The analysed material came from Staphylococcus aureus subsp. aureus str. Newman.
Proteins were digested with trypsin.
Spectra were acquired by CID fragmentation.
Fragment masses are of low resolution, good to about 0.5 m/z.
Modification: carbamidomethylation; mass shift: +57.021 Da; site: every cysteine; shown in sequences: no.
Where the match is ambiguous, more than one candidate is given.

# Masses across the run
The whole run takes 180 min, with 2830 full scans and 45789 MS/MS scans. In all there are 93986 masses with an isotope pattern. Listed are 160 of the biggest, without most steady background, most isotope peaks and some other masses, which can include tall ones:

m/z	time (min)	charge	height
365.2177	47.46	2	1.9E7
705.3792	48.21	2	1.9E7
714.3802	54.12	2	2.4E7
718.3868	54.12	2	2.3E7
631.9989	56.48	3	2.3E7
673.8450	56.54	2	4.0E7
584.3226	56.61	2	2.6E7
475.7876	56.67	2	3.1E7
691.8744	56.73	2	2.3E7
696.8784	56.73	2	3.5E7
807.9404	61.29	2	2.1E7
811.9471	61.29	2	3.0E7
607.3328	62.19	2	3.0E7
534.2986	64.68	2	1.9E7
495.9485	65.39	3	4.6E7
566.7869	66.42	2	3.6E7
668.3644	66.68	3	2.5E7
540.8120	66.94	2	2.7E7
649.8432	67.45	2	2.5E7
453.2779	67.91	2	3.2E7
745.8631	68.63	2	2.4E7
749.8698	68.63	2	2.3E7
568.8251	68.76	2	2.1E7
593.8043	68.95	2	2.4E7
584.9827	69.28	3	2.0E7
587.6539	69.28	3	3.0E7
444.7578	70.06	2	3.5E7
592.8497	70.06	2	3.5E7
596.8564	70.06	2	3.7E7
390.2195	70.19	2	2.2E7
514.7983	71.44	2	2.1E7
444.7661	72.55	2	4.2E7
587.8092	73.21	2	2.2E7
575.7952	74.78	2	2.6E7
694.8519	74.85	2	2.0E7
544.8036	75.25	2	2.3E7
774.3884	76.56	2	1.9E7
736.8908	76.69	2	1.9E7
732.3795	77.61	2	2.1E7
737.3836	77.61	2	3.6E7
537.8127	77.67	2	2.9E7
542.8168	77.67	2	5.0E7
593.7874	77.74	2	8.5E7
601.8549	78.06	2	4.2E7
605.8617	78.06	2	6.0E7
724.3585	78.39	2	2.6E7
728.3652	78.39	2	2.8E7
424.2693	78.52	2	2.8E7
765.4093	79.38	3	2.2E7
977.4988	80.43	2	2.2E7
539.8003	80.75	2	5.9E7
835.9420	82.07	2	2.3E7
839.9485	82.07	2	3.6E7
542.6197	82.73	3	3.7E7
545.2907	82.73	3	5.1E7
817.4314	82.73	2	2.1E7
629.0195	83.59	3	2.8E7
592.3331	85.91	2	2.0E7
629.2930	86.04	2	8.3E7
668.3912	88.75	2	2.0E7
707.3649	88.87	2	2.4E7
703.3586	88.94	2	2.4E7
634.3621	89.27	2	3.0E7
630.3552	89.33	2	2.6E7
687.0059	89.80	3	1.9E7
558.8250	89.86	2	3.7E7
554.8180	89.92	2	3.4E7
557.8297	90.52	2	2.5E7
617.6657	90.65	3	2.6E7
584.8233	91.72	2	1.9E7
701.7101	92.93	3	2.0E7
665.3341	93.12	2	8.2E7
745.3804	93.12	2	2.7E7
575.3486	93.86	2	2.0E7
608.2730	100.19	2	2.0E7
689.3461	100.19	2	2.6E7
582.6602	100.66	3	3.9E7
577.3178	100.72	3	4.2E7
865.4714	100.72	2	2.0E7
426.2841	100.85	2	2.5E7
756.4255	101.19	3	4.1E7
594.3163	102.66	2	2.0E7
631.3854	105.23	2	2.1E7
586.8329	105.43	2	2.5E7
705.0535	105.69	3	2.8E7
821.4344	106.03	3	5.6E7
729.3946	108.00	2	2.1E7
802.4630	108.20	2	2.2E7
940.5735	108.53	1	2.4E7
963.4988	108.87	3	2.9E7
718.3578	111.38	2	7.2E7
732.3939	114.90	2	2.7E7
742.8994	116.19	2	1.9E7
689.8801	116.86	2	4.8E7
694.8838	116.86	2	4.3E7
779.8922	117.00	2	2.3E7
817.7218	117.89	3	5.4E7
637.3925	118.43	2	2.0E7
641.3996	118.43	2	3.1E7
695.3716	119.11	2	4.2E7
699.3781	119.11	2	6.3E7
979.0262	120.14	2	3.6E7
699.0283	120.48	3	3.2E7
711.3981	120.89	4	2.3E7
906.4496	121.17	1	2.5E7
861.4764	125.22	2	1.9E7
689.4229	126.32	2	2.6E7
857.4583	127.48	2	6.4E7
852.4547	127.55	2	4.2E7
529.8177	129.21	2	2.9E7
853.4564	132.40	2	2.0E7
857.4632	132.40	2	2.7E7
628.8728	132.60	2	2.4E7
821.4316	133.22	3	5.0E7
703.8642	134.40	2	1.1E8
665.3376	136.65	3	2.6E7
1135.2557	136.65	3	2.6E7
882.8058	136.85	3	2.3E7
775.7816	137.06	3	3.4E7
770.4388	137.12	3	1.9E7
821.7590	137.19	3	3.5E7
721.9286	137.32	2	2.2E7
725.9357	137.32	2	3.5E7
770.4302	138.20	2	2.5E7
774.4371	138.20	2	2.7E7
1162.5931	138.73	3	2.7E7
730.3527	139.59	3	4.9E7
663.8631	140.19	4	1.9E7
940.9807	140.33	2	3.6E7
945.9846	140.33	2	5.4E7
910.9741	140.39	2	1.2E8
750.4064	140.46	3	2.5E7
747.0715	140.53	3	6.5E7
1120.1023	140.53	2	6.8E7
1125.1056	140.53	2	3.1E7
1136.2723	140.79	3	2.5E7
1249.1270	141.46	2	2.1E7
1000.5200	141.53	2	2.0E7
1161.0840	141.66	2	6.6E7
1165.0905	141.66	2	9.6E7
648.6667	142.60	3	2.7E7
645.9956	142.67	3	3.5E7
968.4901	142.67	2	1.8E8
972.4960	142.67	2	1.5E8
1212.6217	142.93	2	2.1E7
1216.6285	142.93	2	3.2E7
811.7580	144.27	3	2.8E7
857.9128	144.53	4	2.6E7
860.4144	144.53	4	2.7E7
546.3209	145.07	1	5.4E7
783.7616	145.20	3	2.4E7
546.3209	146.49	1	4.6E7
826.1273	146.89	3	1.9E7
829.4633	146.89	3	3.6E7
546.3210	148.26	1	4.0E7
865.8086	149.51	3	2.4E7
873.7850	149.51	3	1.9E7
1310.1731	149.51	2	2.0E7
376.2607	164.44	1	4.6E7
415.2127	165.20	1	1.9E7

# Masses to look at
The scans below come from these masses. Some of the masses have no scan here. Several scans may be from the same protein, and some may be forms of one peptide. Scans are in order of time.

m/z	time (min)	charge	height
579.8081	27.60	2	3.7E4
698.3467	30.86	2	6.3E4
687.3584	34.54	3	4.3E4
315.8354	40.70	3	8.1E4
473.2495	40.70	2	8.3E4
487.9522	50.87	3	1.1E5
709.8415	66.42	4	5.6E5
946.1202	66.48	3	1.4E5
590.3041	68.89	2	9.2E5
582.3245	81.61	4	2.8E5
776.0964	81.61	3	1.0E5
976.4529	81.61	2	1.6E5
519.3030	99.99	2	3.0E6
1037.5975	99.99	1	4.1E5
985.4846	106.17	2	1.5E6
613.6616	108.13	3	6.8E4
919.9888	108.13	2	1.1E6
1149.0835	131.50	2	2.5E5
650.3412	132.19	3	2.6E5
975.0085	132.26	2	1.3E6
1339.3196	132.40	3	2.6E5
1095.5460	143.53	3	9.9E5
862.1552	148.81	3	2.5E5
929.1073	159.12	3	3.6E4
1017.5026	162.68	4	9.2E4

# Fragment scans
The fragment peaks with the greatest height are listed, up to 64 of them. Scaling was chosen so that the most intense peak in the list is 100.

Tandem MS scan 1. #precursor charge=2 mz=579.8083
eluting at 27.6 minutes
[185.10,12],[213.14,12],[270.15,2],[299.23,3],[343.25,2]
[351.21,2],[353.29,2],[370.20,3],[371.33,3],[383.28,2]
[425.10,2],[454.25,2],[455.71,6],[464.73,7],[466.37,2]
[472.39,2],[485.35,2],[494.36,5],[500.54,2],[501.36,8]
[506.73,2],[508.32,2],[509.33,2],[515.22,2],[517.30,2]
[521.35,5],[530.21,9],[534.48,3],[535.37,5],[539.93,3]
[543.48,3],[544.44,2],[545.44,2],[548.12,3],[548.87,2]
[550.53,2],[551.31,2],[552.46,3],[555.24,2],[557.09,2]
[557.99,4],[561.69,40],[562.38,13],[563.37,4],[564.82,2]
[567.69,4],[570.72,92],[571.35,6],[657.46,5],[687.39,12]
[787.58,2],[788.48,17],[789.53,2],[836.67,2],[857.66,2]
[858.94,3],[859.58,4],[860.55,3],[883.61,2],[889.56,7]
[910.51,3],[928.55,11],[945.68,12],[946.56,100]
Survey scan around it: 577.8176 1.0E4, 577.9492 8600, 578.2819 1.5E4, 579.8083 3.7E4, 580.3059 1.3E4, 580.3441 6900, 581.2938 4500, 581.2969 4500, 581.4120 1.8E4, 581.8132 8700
First choice: VIGTTTTDASGK[Label:13C(6)15N(2)] (0.99)
Fragment matches:
mz,ion
185.10,a2
213.14,b2
299.23,y3
370.20,y4
371.33,b4
454.25,b5-H2O
472.39,b5
485.35,y5
530.21,y11(2+)
570.72,precursor-H2O(2+)
687.39,y7
788.48,y8
860.55,b9
889.56,y9
928.55,y10-H2O
946.56,y10

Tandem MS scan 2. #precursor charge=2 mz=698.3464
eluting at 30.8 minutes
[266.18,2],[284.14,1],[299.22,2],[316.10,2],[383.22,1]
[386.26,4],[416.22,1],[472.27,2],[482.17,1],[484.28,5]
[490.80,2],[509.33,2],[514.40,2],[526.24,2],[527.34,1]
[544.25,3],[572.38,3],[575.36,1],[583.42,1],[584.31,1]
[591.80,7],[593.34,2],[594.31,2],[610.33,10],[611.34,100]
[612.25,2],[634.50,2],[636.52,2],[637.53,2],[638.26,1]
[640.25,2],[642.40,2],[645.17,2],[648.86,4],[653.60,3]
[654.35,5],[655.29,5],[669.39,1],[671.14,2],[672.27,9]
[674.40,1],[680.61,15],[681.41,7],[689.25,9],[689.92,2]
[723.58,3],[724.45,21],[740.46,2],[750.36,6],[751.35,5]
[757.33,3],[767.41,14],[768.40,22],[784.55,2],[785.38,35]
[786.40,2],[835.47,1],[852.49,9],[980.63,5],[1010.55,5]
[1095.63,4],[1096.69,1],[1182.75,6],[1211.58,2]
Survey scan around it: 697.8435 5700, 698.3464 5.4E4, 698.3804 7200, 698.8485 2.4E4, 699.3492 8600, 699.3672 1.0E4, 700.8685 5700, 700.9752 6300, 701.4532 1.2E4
First choice: VNSDQQLPQSNR[Label:13C(6)15N(4)] (0.99)
Fragment matches:
mz,ion
299.22,y2
386.26,y3
544.25,b5
591.80,y10(2+)
594.31,y5-NH3
611.34,y5
612.25,y5 M+1
648.86,y11(2+)
654.35,b6-H2O
672.27,b6
689.25,precursor-H2O(2+)
724.45,y6
757.33,a7
767.41,b7-H2O
768.40,b7-NH3
785.38,b7
786.40,b7 M+1
852.49,y7
980.63,y8
1010.55,b9
1095.63,y9
1096.69,y9 M+1
1182.75,y10
1211.58,b11

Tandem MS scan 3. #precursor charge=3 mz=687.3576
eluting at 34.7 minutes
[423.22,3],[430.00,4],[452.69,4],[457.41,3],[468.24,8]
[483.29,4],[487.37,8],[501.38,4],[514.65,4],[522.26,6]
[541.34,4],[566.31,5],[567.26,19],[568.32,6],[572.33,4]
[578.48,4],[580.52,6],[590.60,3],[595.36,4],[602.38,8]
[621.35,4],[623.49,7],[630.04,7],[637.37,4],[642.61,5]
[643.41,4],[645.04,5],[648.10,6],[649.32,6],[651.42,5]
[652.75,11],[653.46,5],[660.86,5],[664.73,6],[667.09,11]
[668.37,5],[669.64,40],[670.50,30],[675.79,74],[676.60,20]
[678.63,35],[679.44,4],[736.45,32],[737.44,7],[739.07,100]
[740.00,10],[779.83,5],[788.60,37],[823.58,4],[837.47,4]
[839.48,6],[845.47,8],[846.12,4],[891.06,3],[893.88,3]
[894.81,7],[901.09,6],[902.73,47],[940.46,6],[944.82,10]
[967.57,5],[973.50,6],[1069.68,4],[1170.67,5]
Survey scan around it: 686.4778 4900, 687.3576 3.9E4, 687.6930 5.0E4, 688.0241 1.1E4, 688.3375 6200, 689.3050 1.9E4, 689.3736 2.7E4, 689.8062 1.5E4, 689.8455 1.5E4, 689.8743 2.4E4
First choice: QQNNVTATTETK[Label:13C(6)15N(2)]PQNIEK[Label:13C(6)15N(2)] (0.90)
Fragment matches:
mz,ion
566.31,b5-H2O
567.26,b5-NH3
568.32,b5-NH3 M+1
602.38,y10(2+) or y16(3+)
621.35,y5-H2O
652.75,y11(2+)
736.45,y6
737.44,y6 M+1
739.07,y13(2+)
788.60,y14(2+)
845.47,y15(2+)
902.73,y16(2+)
944.82,b17-H2O(2+) or b17-NH3(2+)
973.50,y8

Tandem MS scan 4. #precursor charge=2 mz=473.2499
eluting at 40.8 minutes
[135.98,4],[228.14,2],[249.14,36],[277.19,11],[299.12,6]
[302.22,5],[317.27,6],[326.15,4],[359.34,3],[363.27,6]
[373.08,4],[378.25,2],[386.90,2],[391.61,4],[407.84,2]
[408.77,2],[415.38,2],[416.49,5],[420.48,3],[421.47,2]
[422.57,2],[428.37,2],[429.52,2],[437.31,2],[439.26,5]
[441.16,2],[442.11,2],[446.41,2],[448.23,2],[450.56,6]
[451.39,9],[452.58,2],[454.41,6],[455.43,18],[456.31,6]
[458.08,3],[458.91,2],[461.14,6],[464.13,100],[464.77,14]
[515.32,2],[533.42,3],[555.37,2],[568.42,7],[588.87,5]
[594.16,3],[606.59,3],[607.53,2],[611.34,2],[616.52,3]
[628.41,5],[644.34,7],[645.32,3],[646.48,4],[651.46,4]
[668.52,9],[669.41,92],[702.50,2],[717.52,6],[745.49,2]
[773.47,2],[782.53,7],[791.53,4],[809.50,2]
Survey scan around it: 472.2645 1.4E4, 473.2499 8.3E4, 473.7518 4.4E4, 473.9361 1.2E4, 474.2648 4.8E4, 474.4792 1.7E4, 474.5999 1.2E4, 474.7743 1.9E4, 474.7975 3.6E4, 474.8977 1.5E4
First choice: YLTEHFK[Label:13C(6)15N(2)] (0.99)
Fragment matches:
mz,ion
249.14,a2
277.19,b2
302.22,y2
378.25,b3
439.26,y3
464.13,precursor-H2O(2+)
568.42,y4
644.34,b5
645.32,b5 M+1
669.41,y5
773.47,b6-H2O
782.53,y6
791.53,b6

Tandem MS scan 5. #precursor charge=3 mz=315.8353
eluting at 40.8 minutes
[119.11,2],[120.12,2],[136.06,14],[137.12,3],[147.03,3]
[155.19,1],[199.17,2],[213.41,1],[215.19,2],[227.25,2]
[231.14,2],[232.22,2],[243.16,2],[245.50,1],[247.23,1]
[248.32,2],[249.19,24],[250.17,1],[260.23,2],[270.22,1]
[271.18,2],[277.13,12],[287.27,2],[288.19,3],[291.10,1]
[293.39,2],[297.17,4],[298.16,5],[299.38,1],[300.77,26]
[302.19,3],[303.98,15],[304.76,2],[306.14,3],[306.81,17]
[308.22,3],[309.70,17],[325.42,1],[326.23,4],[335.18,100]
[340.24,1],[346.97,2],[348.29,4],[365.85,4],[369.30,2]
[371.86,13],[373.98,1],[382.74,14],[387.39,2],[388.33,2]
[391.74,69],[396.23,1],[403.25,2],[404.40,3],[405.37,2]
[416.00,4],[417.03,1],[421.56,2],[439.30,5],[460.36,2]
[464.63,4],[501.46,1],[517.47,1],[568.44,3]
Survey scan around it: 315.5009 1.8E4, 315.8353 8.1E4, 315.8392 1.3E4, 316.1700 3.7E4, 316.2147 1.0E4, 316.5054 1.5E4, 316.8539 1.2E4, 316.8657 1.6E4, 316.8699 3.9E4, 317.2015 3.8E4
Same neutral mass as scan 4, at another charge and at about the same time. Recurring here: scan 4's b2, y2, y3 and y4.
First choice: YLTEHFK[Label:13C(6)15N(2)] (0.99)
Fragment matches:
mz,ion
120.12,imm(F)
136.06,imm(Y)
249.19,a2
277.13,b2
302.19,y2
335.18,y5(2+)
382.74,y6-H2O(2+)
391.74,y6(2+)
439.30,y3
568.44,y4

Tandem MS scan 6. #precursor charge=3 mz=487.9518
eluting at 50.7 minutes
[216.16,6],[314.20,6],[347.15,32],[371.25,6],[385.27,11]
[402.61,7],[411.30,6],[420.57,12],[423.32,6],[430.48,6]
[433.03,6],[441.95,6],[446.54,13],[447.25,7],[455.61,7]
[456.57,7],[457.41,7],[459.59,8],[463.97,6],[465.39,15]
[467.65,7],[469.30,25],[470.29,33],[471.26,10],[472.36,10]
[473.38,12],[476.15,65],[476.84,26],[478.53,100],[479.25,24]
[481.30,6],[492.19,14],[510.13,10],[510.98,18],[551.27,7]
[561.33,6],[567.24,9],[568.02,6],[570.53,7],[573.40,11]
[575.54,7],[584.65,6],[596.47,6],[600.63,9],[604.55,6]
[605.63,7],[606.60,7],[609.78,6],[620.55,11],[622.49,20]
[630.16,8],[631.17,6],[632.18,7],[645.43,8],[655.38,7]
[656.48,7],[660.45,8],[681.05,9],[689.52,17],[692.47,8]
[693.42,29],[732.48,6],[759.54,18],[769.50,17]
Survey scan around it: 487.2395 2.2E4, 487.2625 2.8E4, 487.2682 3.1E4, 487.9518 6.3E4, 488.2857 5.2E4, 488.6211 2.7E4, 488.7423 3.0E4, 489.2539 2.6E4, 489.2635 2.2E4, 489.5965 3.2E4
First choice: SK[Label:13C(6)15N(2)]TAIIFPGQGAQK[Label:13C(6)15N(2)] (0.50); or something unlisted (0.50)
Fragment matches:
mz,ion
347.15,y7(2+)
385.27,b7(2+)
411.30,y4
596.47,y6
622.49,b6
693.42,y7
769.50,b7

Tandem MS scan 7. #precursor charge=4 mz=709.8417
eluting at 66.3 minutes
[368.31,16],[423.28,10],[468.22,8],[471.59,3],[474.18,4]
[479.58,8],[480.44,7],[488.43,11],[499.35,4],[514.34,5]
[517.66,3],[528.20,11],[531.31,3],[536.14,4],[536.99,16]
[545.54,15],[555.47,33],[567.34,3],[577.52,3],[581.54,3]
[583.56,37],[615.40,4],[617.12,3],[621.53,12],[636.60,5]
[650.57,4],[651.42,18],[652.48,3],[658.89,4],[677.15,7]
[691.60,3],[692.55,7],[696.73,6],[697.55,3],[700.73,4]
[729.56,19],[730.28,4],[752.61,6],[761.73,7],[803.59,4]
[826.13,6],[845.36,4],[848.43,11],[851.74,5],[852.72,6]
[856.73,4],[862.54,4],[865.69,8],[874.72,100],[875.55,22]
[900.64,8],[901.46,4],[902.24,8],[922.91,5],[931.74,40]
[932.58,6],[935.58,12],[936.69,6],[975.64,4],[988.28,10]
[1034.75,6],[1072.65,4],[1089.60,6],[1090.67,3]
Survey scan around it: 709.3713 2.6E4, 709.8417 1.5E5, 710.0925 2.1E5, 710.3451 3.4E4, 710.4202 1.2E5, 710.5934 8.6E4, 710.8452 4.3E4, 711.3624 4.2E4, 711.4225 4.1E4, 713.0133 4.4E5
First choice: HFK[Label:13C(6)15N(2)]DDPNINPEECVVVSPDHGGVTR[Label:13C(6)15N(4)] (0.99)
Fragment matches:
mz,ion
368.31,y3-NH3
488.43,b8(2+)
499.35,y5
545.54,b9(2+)
583.56,y16(3+)
617.12,y12(2+)
621.53,y17(3+)
651.42,b5
652.48,b5 M+1
729.56,y20(3+)
826.13,y15(2+)
848.43,y8
862.54,b7
874.72,y16(2+)
931.74,y17(2+)
935.58,y9
936.69,y9 M+1
975.64,b8
988.28,y18(2+)
1089.60,b9
1090.67,b9 M+1

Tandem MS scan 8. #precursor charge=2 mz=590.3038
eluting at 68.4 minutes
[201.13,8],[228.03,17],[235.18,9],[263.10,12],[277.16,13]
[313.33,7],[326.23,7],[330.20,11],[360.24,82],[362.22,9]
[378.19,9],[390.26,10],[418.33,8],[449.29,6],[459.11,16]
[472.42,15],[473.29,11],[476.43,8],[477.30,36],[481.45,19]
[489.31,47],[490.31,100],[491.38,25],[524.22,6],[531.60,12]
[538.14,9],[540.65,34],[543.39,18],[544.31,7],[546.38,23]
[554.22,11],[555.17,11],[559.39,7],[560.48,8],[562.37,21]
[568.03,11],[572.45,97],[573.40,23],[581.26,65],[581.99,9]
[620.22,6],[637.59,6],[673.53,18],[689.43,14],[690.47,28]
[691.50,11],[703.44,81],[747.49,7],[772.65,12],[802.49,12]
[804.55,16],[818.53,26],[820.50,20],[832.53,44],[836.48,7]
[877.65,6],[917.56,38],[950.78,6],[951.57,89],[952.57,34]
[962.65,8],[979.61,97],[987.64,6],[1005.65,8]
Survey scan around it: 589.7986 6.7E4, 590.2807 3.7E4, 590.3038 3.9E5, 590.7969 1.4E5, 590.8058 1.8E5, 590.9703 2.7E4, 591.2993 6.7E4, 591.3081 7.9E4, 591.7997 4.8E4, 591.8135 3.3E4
First choice: VTFEITEGQR (0.99)
Fragment matches:
mz,ion
201.13,b2
330.20,b3-H2O
360.24,y3
449.29,a4
477.30,b4
489.31,y4
490.31,y8(2+)
562.37,a5
581.26,precursor-H2O(2+)
703.44,y6
802.49,b7-H2O
820.50,b7
832.53,y7
877.65,b8
979.61,y8
987.64,b9-H2O
1005.65,b9

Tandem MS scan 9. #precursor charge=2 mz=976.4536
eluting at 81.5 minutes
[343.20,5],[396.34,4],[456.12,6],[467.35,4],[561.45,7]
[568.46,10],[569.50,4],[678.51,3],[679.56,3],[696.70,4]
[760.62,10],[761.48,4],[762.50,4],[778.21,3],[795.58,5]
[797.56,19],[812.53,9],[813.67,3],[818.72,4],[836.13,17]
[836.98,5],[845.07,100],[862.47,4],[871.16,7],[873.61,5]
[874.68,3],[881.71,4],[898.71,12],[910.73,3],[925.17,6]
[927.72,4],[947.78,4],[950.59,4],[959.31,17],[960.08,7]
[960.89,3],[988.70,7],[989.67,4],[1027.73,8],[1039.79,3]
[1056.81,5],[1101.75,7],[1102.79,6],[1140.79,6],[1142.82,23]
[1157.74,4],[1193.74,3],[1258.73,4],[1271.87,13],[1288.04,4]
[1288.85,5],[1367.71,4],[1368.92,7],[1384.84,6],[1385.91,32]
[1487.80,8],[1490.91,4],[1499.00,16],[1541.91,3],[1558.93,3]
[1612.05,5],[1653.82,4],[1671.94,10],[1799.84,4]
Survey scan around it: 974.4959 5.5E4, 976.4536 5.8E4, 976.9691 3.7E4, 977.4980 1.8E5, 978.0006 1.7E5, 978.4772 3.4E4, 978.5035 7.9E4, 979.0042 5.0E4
First choice: YTPTSDGELDIAQGTSMR[Label:13C(6)15N(4)] (0.60); or something unlisted (0.40)
Fragment matches:
mz,ion
561.45,y5
760.62,y7
761.48,y7 M+1
873.61,y8
874.68,y8 M+1
988.70,y9
989.67,y9 M+1
1101.75,y10
1102.79,y10 M+1
1384.84,y13-H2O
1385.91,y13-NH3

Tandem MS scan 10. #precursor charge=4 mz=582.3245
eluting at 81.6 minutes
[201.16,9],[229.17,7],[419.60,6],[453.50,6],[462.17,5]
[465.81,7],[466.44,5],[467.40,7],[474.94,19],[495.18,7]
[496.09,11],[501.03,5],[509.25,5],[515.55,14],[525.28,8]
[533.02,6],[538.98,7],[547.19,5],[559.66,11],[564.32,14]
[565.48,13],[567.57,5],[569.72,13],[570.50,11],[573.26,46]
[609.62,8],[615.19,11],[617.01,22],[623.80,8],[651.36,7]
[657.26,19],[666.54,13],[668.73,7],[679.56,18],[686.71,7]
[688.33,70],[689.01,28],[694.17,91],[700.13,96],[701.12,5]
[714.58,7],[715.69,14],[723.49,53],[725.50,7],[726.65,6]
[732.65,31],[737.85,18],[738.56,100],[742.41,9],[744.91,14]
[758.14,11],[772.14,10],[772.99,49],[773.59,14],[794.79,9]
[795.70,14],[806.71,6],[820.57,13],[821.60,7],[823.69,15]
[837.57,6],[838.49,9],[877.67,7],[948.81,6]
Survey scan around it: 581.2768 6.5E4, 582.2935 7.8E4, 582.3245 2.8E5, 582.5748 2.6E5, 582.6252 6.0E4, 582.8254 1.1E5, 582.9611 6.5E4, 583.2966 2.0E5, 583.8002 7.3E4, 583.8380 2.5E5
First choice: LDEDK[Label:13C(6)15N(2)]QTIEQQIYVNPLK[Label:13C(6)15N(2)]K[Label:13C(6)15N(2)] (0.99)
Fragment matches:
mz,ion
201.16,a2
229.17,b2
496.09,y8(2+)
559.66,y9(2+)
573.26,y14(3+)
623.80,y10(2+)
657.26,y16(3+)
668.73,b11(2+)
688.33,y11(2+)
700.13,y17(3+)
714.58,y6
725.50,b12(2+)
738.56,y18(3+)
744.91,y12(2+)
795.70,y13(2+)
838.49,b7
877.67,y7

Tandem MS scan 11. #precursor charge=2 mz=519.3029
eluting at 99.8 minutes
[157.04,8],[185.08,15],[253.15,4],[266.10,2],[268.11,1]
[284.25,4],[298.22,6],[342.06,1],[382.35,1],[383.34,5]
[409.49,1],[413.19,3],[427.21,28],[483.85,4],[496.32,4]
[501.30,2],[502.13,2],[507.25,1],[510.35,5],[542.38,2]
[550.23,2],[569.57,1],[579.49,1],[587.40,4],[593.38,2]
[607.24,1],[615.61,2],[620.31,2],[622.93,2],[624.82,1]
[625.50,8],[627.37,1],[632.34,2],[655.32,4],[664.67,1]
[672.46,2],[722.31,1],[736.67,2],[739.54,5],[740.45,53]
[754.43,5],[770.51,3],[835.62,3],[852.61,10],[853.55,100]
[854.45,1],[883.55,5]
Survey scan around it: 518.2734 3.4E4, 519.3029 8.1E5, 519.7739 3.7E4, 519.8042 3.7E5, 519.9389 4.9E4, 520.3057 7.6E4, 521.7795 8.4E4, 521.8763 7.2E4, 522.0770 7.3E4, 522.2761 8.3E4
First choice: ALIDELVEK[Label:13C(6)15N(2)] (0.99)
Fragment matches:
mz,ion
157.04,a2
185.08,b2
284.25,y2
298.22,b3
383.34,y3
413.19,b4
427.21,y7(2+)
483.85,y8(2+)
496.32,y4
510.35,precursor-H2O(2+)
542.38,b5
625.50,y5
655.32,b6
740.45,y6
754.43,b7
835.62,y7-H2O
853.55,y7
854.45,y7 M+1
883.55,b8

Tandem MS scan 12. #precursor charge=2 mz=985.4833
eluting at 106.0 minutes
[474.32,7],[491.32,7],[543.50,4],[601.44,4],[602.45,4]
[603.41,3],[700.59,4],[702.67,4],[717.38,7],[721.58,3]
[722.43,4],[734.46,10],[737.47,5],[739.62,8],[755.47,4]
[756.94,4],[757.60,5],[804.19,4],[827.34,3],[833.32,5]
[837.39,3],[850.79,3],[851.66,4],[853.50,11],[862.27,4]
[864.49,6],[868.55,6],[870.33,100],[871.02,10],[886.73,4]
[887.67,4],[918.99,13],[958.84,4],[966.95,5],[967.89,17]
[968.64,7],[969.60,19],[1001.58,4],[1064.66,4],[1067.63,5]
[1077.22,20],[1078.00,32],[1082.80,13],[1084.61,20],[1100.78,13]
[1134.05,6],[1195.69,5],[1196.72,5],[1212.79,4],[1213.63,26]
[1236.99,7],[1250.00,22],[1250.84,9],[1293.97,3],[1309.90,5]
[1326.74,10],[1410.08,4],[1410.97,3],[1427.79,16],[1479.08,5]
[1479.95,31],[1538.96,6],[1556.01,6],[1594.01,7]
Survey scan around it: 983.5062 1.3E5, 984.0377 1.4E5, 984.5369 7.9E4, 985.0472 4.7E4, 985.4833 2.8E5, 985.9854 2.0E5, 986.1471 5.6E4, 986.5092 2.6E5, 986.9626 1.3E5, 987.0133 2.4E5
First choice: LTSIQTLEDVK[Label:13C(6)15N(2)]GWNEND (0.99)
Fragment matches:
mz,ion
474.32,y4-NH3
491.32,y4
543.50,b5
717.38,y6-NH3
734.46,y6
739.62,b7-H2O
757.60,b7
853.50,y7-NH3
868.55,b8-H2O
870.33,y7
886.73,b8
969.60,y8
1001.58,b9
1067.63,y9-NH3
1082.80,b10-H2O
1084.61,y9
1100.78,b10
1195.69,y10-H2O
1196.72,y10-NH3
1213.63,y10
1293.97,b12
1326.74,y11
1427.79,y12
1479.95,b13
1594.01,b14

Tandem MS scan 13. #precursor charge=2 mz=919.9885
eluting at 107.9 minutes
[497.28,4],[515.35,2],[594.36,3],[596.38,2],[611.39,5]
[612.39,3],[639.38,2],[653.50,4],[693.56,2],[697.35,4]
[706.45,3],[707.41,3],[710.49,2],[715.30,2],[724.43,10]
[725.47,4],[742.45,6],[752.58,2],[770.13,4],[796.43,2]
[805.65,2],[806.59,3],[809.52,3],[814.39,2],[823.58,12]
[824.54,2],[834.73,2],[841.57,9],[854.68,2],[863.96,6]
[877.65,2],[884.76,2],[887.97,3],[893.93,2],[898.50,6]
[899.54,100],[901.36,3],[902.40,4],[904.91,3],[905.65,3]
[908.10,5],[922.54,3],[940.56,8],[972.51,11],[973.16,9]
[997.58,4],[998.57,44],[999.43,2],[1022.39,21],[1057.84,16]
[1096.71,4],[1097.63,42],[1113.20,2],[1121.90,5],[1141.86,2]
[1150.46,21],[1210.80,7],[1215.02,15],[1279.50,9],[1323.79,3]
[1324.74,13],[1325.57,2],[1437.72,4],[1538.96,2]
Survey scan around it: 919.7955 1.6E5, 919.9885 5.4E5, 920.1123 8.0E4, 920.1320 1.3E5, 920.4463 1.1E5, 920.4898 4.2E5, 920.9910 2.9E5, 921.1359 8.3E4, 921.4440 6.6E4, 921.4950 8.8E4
First choice: ASAATINIVVPYYGYAR[Label:13C(6)15N(4)] (0.99)
Fragment matches:
mz,ion
497.28,b6-H2O
515.35,b6
611.39,b7-H2O
639.38,y5
724.43,b8-H2O
742.45,b8
770.13,y13(2+)
805.65,y14(2+)
823.58,b9-H2O
841.57,b9
899.54,y7
922.54,b10-H2O
940.56,b10
998.57,y8
999.43,y8 M+1
1097.63,y9
1210.80,y10
1324.74,y11
1325.57,y11 M+1
1538.96,y13

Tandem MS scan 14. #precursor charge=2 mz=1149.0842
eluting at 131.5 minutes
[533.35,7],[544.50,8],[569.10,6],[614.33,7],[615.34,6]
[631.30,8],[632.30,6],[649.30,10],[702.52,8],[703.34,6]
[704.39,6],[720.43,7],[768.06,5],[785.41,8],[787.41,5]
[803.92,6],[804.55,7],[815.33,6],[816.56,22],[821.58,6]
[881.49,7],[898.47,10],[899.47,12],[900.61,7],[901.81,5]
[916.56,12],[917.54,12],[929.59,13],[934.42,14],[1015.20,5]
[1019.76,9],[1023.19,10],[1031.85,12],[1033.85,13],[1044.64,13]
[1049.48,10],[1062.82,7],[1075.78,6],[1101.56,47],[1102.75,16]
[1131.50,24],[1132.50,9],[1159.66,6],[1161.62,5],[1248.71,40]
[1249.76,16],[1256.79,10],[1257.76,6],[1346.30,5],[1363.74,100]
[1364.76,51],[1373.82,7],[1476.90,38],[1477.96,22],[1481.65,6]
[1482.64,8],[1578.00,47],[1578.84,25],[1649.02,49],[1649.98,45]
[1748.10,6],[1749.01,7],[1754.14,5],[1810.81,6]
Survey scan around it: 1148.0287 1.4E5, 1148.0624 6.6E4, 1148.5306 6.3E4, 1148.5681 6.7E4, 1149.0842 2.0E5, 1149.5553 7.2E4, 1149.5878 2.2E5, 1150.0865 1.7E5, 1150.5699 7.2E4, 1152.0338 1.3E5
First choice: SFSNNVATLDFGDINSAYIIK[Label:13C(6)15N(2)] (0.99)
Fragment matches:
mz,ion
533.35,b5-NH3
544.50,y4
631.30,b6-H2O
649.30,b6
702.52,y6
720.43,b7
816.56,y7
821.58,b8
916.56,b9-H2O
929.59,y8
934.42,b9
1023.19,y19-H2O(2+)
1044.64,y9
1049.48,b10
1101.56,y10
1102.75,y10 M+1
1248.71,y11
1249.76,y11 M+1
1363.74,y12
1364.76,y12 M+1
1476.90,y13
1477.96,y13 M+1
1481.65,b14
1578.00,y14
1578.84,y14 M+1
1649.02,y15
1649.98,y15 M+1
1748.10,y16
1749.01,y16 M+1

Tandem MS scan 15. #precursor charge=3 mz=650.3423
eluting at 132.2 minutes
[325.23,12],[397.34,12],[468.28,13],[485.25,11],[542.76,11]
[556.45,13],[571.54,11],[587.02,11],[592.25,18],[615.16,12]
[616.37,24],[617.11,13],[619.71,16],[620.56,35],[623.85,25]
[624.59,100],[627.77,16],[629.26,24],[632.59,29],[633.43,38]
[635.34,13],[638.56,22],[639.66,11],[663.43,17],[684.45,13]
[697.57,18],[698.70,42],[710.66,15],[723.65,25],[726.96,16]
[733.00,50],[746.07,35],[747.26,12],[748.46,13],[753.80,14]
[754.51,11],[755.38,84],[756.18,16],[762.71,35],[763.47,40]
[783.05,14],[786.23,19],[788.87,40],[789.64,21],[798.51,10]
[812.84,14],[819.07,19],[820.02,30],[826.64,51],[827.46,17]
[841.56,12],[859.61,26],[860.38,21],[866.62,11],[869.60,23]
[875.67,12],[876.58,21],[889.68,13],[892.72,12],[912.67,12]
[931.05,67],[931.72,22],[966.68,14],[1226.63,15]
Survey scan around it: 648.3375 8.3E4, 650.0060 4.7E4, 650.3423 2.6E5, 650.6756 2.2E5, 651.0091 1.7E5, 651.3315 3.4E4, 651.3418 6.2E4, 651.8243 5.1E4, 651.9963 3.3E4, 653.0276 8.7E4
First choice: GNEALAQEVADQVGIELGK[Label:13C(6)15N(2)] (0.99)
Fragment matches:
mz,ion
325.23,y3
468.28,b5-NH3
485.25,b5
556.45,b6
624.59,y6 or y12-H2O(2+)
633.43,y12(2+)
663.43,b13(2+)
684.45,b7
697.57,y13(2+)
733.00,y14(2+)
748.46,b15(2+)
812.84,b16(2+)
869.60,b17(2+)
889.68,y17(2+)
966.68,y9
1226.63,b12

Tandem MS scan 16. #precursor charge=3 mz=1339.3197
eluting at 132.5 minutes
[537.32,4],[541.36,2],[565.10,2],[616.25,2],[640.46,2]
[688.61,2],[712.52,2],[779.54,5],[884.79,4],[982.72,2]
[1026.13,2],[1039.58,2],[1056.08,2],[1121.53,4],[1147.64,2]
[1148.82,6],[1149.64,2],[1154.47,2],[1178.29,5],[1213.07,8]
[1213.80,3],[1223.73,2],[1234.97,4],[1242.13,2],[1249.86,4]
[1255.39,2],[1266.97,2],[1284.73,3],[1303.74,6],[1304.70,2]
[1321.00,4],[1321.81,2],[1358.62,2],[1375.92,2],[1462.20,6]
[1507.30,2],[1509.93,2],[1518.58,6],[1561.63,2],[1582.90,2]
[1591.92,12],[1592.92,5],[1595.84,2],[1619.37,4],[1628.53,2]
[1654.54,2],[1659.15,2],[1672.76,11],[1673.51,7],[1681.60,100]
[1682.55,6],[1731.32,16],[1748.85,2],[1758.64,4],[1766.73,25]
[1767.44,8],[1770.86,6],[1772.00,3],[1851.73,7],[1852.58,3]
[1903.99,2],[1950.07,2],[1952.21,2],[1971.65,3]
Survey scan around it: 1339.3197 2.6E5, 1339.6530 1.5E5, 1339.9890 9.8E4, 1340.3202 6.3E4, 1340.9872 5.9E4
First choice: SLLGIAVPTQIATHDSDFAKN[Deamidated]EDGSYYLNDSEFQLR (0.55); or something unlisted (0.45)
Fragment matches:
mz,ion
537.32,b6-H2O
779.54,y6
1121.53,y9
1213.07,b23(2+)
1284.73,y10
1462.20,y25(2+)
1582.90,y27(2+)
1591.92,y13
1592.92,y13 M+1
1619.37,b30(2+)
1672.76,y29-H2O(2+)
1681.60,y29(2+)
1731.32,y30(2+)
1766.73,y31(2+)

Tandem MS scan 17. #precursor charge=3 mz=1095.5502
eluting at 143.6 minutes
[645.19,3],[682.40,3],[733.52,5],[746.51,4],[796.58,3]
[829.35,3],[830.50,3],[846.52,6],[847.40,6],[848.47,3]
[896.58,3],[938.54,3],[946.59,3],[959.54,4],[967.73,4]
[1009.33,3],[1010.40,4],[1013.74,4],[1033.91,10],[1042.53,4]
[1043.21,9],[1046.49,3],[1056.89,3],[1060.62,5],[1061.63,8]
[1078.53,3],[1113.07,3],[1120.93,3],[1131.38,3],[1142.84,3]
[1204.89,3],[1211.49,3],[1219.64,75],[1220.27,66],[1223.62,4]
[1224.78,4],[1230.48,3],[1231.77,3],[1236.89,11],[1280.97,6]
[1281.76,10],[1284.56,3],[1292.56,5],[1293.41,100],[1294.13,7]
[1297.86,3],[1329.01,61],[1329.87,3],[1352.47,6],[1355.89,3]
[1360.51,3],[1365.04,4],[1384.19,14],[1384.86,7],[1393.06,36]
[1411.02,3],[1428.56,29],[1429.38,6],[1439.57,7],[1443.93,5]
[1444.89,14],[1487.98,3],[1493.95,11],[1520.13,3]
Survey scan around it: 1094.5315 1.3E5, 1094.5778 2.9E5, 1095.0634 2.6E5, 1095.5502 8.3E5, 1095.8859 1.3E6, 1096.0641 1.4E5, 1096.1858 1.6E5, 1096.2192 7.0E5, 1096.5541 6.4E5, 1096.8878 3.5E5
First choice: GQLMAQAFPTGVGSMAAVLGLDFDK[Label:13C(6)15N(2)]VDEICK[Label:13C(6)15N(2)] (0.90)
Fragment matches:
mz,ion
1042.53,y19(2+)
1219.64,y23(2+)
1293.41,y24(2+)
1329.01,y25(2+)
1384.19,y26-NH3(2+) or y26-H2O(2+)
1393.06,y26(2+)
1428.56,y27(2+)
1493.95,y28(2+)

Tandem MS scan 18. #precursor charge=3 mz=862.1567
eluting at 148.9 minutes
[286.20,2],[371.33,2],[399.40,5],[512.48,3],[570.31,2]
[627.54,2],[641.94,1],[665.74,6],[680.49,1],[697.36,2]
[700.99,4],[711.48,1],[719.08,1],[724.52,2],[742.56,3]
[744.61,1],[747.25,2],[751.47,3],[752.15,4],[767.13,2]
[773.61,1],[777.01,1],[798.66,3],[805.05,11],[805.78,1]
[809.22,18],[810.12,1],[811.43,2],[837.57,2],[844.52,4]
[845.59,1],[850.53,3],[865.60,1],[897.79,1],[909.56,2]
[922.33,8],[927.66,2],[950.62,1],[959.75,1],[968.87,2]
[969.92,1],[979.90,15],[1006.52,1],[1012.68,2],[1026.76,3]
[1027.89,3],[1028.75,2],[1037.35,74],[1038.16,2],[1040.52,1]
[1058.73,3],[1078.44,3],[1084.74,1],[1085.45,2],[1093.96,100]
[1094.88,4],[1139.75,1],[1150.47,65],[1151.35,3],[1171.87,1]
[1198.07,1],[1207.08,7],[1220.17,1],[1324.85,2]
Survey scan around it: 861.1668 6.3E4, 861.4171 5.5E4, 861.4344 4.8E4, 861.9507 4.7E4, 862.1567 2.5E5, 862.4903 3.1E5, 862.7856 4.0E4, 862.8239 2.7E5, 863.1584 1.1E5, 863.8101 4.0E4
First choice: TAIIIDDIIDTAGTITLAAQALKDK (0.99)
Fragment matches:
mz,ion
286.20,b3
399.40,b4
512.48,b5
665.74,y13(2+)
700.99,y14(2+)
751.47,y15(2+)
805.05,y23(3+)
809.22,y16(2+)
837.57,b8-H2O
844.52,y8
845.59,y8 M+1
922.33,y18(2+)
979.90,y19(2+)
1037.35,y20(2+)
1058.73,y10
1093.96,y21(2+)
1150.47,y22(2+)
1207.08,y23(2+)

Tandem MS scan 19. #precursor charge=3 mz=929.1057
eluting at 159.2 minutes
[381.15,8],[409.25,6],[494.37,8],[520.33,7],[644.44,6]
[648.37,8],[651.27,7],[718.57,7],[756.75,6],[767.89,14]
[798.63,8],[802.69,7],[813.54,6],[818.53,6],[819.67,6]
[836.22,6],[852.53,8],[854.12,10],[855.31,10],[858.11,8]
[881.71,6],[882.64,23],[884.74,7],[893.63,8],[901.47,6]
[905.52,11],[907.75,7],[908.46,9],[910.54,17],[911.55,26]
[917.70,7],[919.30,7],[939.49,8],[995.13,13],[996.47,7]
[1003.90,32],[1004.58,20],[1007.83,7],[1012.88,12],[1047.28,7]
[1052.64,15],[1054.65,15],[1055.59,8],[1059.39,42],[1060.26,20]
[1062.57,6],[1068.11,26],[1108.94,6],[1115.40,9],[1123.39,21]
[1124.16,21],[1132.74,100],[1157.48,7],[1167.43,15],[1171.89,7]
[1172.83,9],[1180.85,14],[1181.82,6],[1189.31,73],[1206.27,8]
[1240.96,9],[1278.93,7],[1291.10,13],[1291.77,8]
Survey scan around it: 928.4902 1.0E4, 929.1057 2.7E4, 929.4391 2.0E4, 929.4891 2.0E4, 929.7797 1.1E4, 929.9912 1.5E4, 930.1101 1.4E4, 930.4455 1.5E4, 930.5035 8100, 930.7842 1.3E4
First choice: GFGFIEQENGGDVFVHFSGIASDGYK[Label:13C(6)15N(2)] (0.99)
Fragment matches:
mz,ion
409.25,b4
494.37,a5
648.37,y6
651.27,b6
718.57,y13(2+)
767.89,y14(2+)
818.53,y8
854.12,y16(2+)
882.64,y17(2+)
905.52,y9
908.46,b8
910.54,y25(3+)
939.49,y18(2+)
995.13,y19-H2O(2+)
1003.90,y19(2+)
1012.88,b19(2+)
1052.64,y10
1059.39,y20-H2O(2+) or y20-NH3(2+)
1062.57,b10-NH3
1068.11,y20(2+)
1132.74,y21(2+)
1189.31,y22(2+)
1206.27,b23(2+)
1291.10,y24(2+)

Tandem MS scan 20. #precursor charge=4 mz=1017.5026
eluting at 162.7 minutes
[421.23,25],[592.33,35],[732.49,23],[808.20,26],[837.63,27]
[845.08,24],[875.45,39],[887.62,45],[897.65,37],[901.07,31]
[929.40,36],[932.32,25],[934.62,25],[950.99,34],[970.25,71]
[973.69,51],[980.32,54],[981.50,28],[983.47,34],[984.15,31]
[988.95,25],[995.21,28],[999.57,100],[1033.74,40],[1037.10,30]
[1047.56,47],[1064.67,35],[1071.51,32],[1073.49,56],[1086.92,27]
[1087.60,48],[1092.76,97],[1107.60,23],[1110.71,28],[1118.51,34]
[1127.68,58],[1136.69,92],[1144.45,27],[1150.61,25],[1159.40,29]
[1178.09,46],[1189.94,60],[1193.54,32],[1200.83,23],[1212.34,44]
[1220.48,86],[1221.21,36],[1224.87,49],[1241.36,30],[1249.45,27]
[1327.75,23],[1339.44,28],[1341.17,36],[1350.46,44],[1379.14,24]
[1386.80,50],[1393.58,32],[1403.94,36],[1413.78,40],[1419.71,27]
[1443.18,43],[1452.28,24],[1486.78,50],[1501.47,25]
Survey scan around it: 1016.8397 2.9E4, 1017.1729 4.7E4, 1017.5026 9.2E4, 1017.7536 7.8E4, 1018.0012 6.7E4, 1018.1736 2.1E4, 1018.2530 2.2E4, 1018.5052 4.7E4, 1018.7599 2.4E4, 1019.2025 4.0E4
First choice: YDKHTIPSDITDDFTPVDITDPSGEVIAKGTFDLNTK picked at isotope +1 (0.65); or AIEEEFGVTAAAPVAVAGAAGGADAAAEKTEFDVELTSAGSSK picked at isotope +1 (0.05); or something unlisted (0.30)
More than one peptide fits the precursor and some of the fragments.
Fragment matches (top candidate):
mz,ion
875.45,b15(2+)
973.69,b17(2+)
1071.51,y30(3+)
1087.60,b19(2+)
1110.71,y21(2+) or b31(3+)
1159.40,y22(2+)
1200.83,y23-H2O(2+)
1341.17,y25(2+)
1386.80,b12
1486.78,b27(2+)
1501.47,b13

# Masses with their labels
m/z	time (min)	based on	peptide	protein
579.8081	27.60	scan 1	VIGTTTTDASGK[Label:13C(6)15N(2)]	sdrE (or a close relative)
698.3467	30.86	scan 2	VNSDQQLPQSNR[Label:13C(6)15N(4)]	sdrE
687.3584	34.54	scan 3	QQNNVTATTETK[Label:13C(6)15N(2)]PQNIEK[Label:13C(6)15N(2)]	sdrE
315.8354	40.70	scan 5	YLTEHFK[Label:13C(6)15N(2)]	azo1
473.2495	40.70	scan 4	YLTEHFK[Label:13C(6)15N(2)]	azo1
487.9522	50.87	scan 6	SK[Label:13C(6)15N(2)]TAIIFPGQGAQK[Label:13C(6)15N(2)] (uncertain)	fabD, if the peptide is right
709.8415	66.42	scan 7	HFK[Label:13C(6)15N(2)]DDPNINPEECVVVSPDHGGVTR[Label:13C(6)15N(4)]	prs
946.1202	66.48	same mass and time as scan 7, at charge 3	HFK[Label:13C(6)15N(2)]DDPNINPEECVVVSPDHGGVTR[Label:13C(6)15N(4)]	prs
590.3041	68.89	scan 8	VTFEITEGQR	cspB
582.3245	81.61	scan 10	LDEDK[Label:13C(6)15N(2)]QTIEQQIYVNPLK[Label:13C(6)15N(2)]K[Label:13C(6)15N(2)]	sdrE
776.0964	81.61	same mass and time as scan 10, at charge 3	LDEDK[Label:13C(6)15N(2)]QTIEQQIYVNPLK[Label:13C(6)15N(2)]K[Label:13C(6)15N(2)]	sdrE
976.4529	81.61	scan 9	YTPTSDGELDIAQGTSMR[Label:13C(6)15N(4)] (uncertain)	sdrE, if the peptide is right
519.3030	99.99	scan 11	ALIDELVEK[Label:13C(6)15N(2)]	fabD
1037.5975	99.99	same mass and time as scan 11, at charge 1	ALIDELVEK[Label:13C(6)15N(2)]	fabD
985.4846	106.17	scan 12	LTSIQTLEDVK[Label:13C(6)15N(2)]GWNEND	fabD
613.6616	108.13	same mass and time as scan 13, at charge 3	ASAATINIVVPYYGYAR[Label:13C(6)15N(4)]	prs
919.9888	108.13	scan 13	ASAATINIVVPYYGYAR[Label:13C(6)15N(4)]	prs
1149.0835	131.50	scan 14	SFSNNVATLDFGDINSAYIIK[Label:13C(6)15N(2)]	sdrE
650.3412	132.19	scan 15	GNEALAQEVADQVGIELGK[Label:13C(6)15N(2)]	prs
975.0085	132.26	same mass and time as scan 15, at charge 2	GNEALAQEVADQVGIELGK[Label:13C(6)15N(2)]	prs
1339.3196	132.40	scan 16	SLLGIAVPTQIATHDSDFAKN[Deamidated]EDGSYYLNDSEFQLR (uncertain)	azo1, if the peptide is right
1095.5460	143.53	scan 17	GQLMAQAFPTGVGSMAAVLGLDFDK[Label:13C(6)15N(2)]VDEICK[Label:13C(6)15N(2)]	fabD
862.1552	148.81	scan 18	TAIIIDDIIDTAGTITLAAQALKDK	prs
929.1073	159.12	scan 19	GFGFIEQENGGDVFVHFSGIASDGYK[Label:13C(6)15N(2)]	cspB
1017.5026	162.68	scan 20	YDKHTIPSDITDDFTPVDITDPSGEVIAKGTFDLNTK picked at isotope +1 (uncertain)	a variant or close relative of sdrE, if the peptide is right

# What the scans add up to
- Scans 1, 2, 3, 10 and 14: 5 peptides of Serine-aspartate repeat-containing protein E (sdrE, O86489). These scans cover residues 116-133, 441-459, 499-510, 529-549 and 758-769 of its 1166 residues. 1 of the peptides could also come from a close relative. Scans 9 and 20 may belong here too.
- Scans 7, 13, 15 and 18: 4 peptides of Ribose-phosphate pyrophosphokinase (prs, P65236). These scans cover residues 18-36, 87-103, 161-185 and 223-247 of its 321 residues.
- Scans 8 and 19: 2 peptides of Cold shock protein CspA (cspB, A0A0H3KB01). These scans cover residues 14-39 and 47-56 of its 66 residues.
- Scans 11, 12 and 17: 3 peptides of Malonyl CoA-acyl carrier protein transacylase (fabD, Q93QD4). These scans cover residues 115-145, 172-180 and 292-308 of its 308 residues. Scan 6 may belong here too.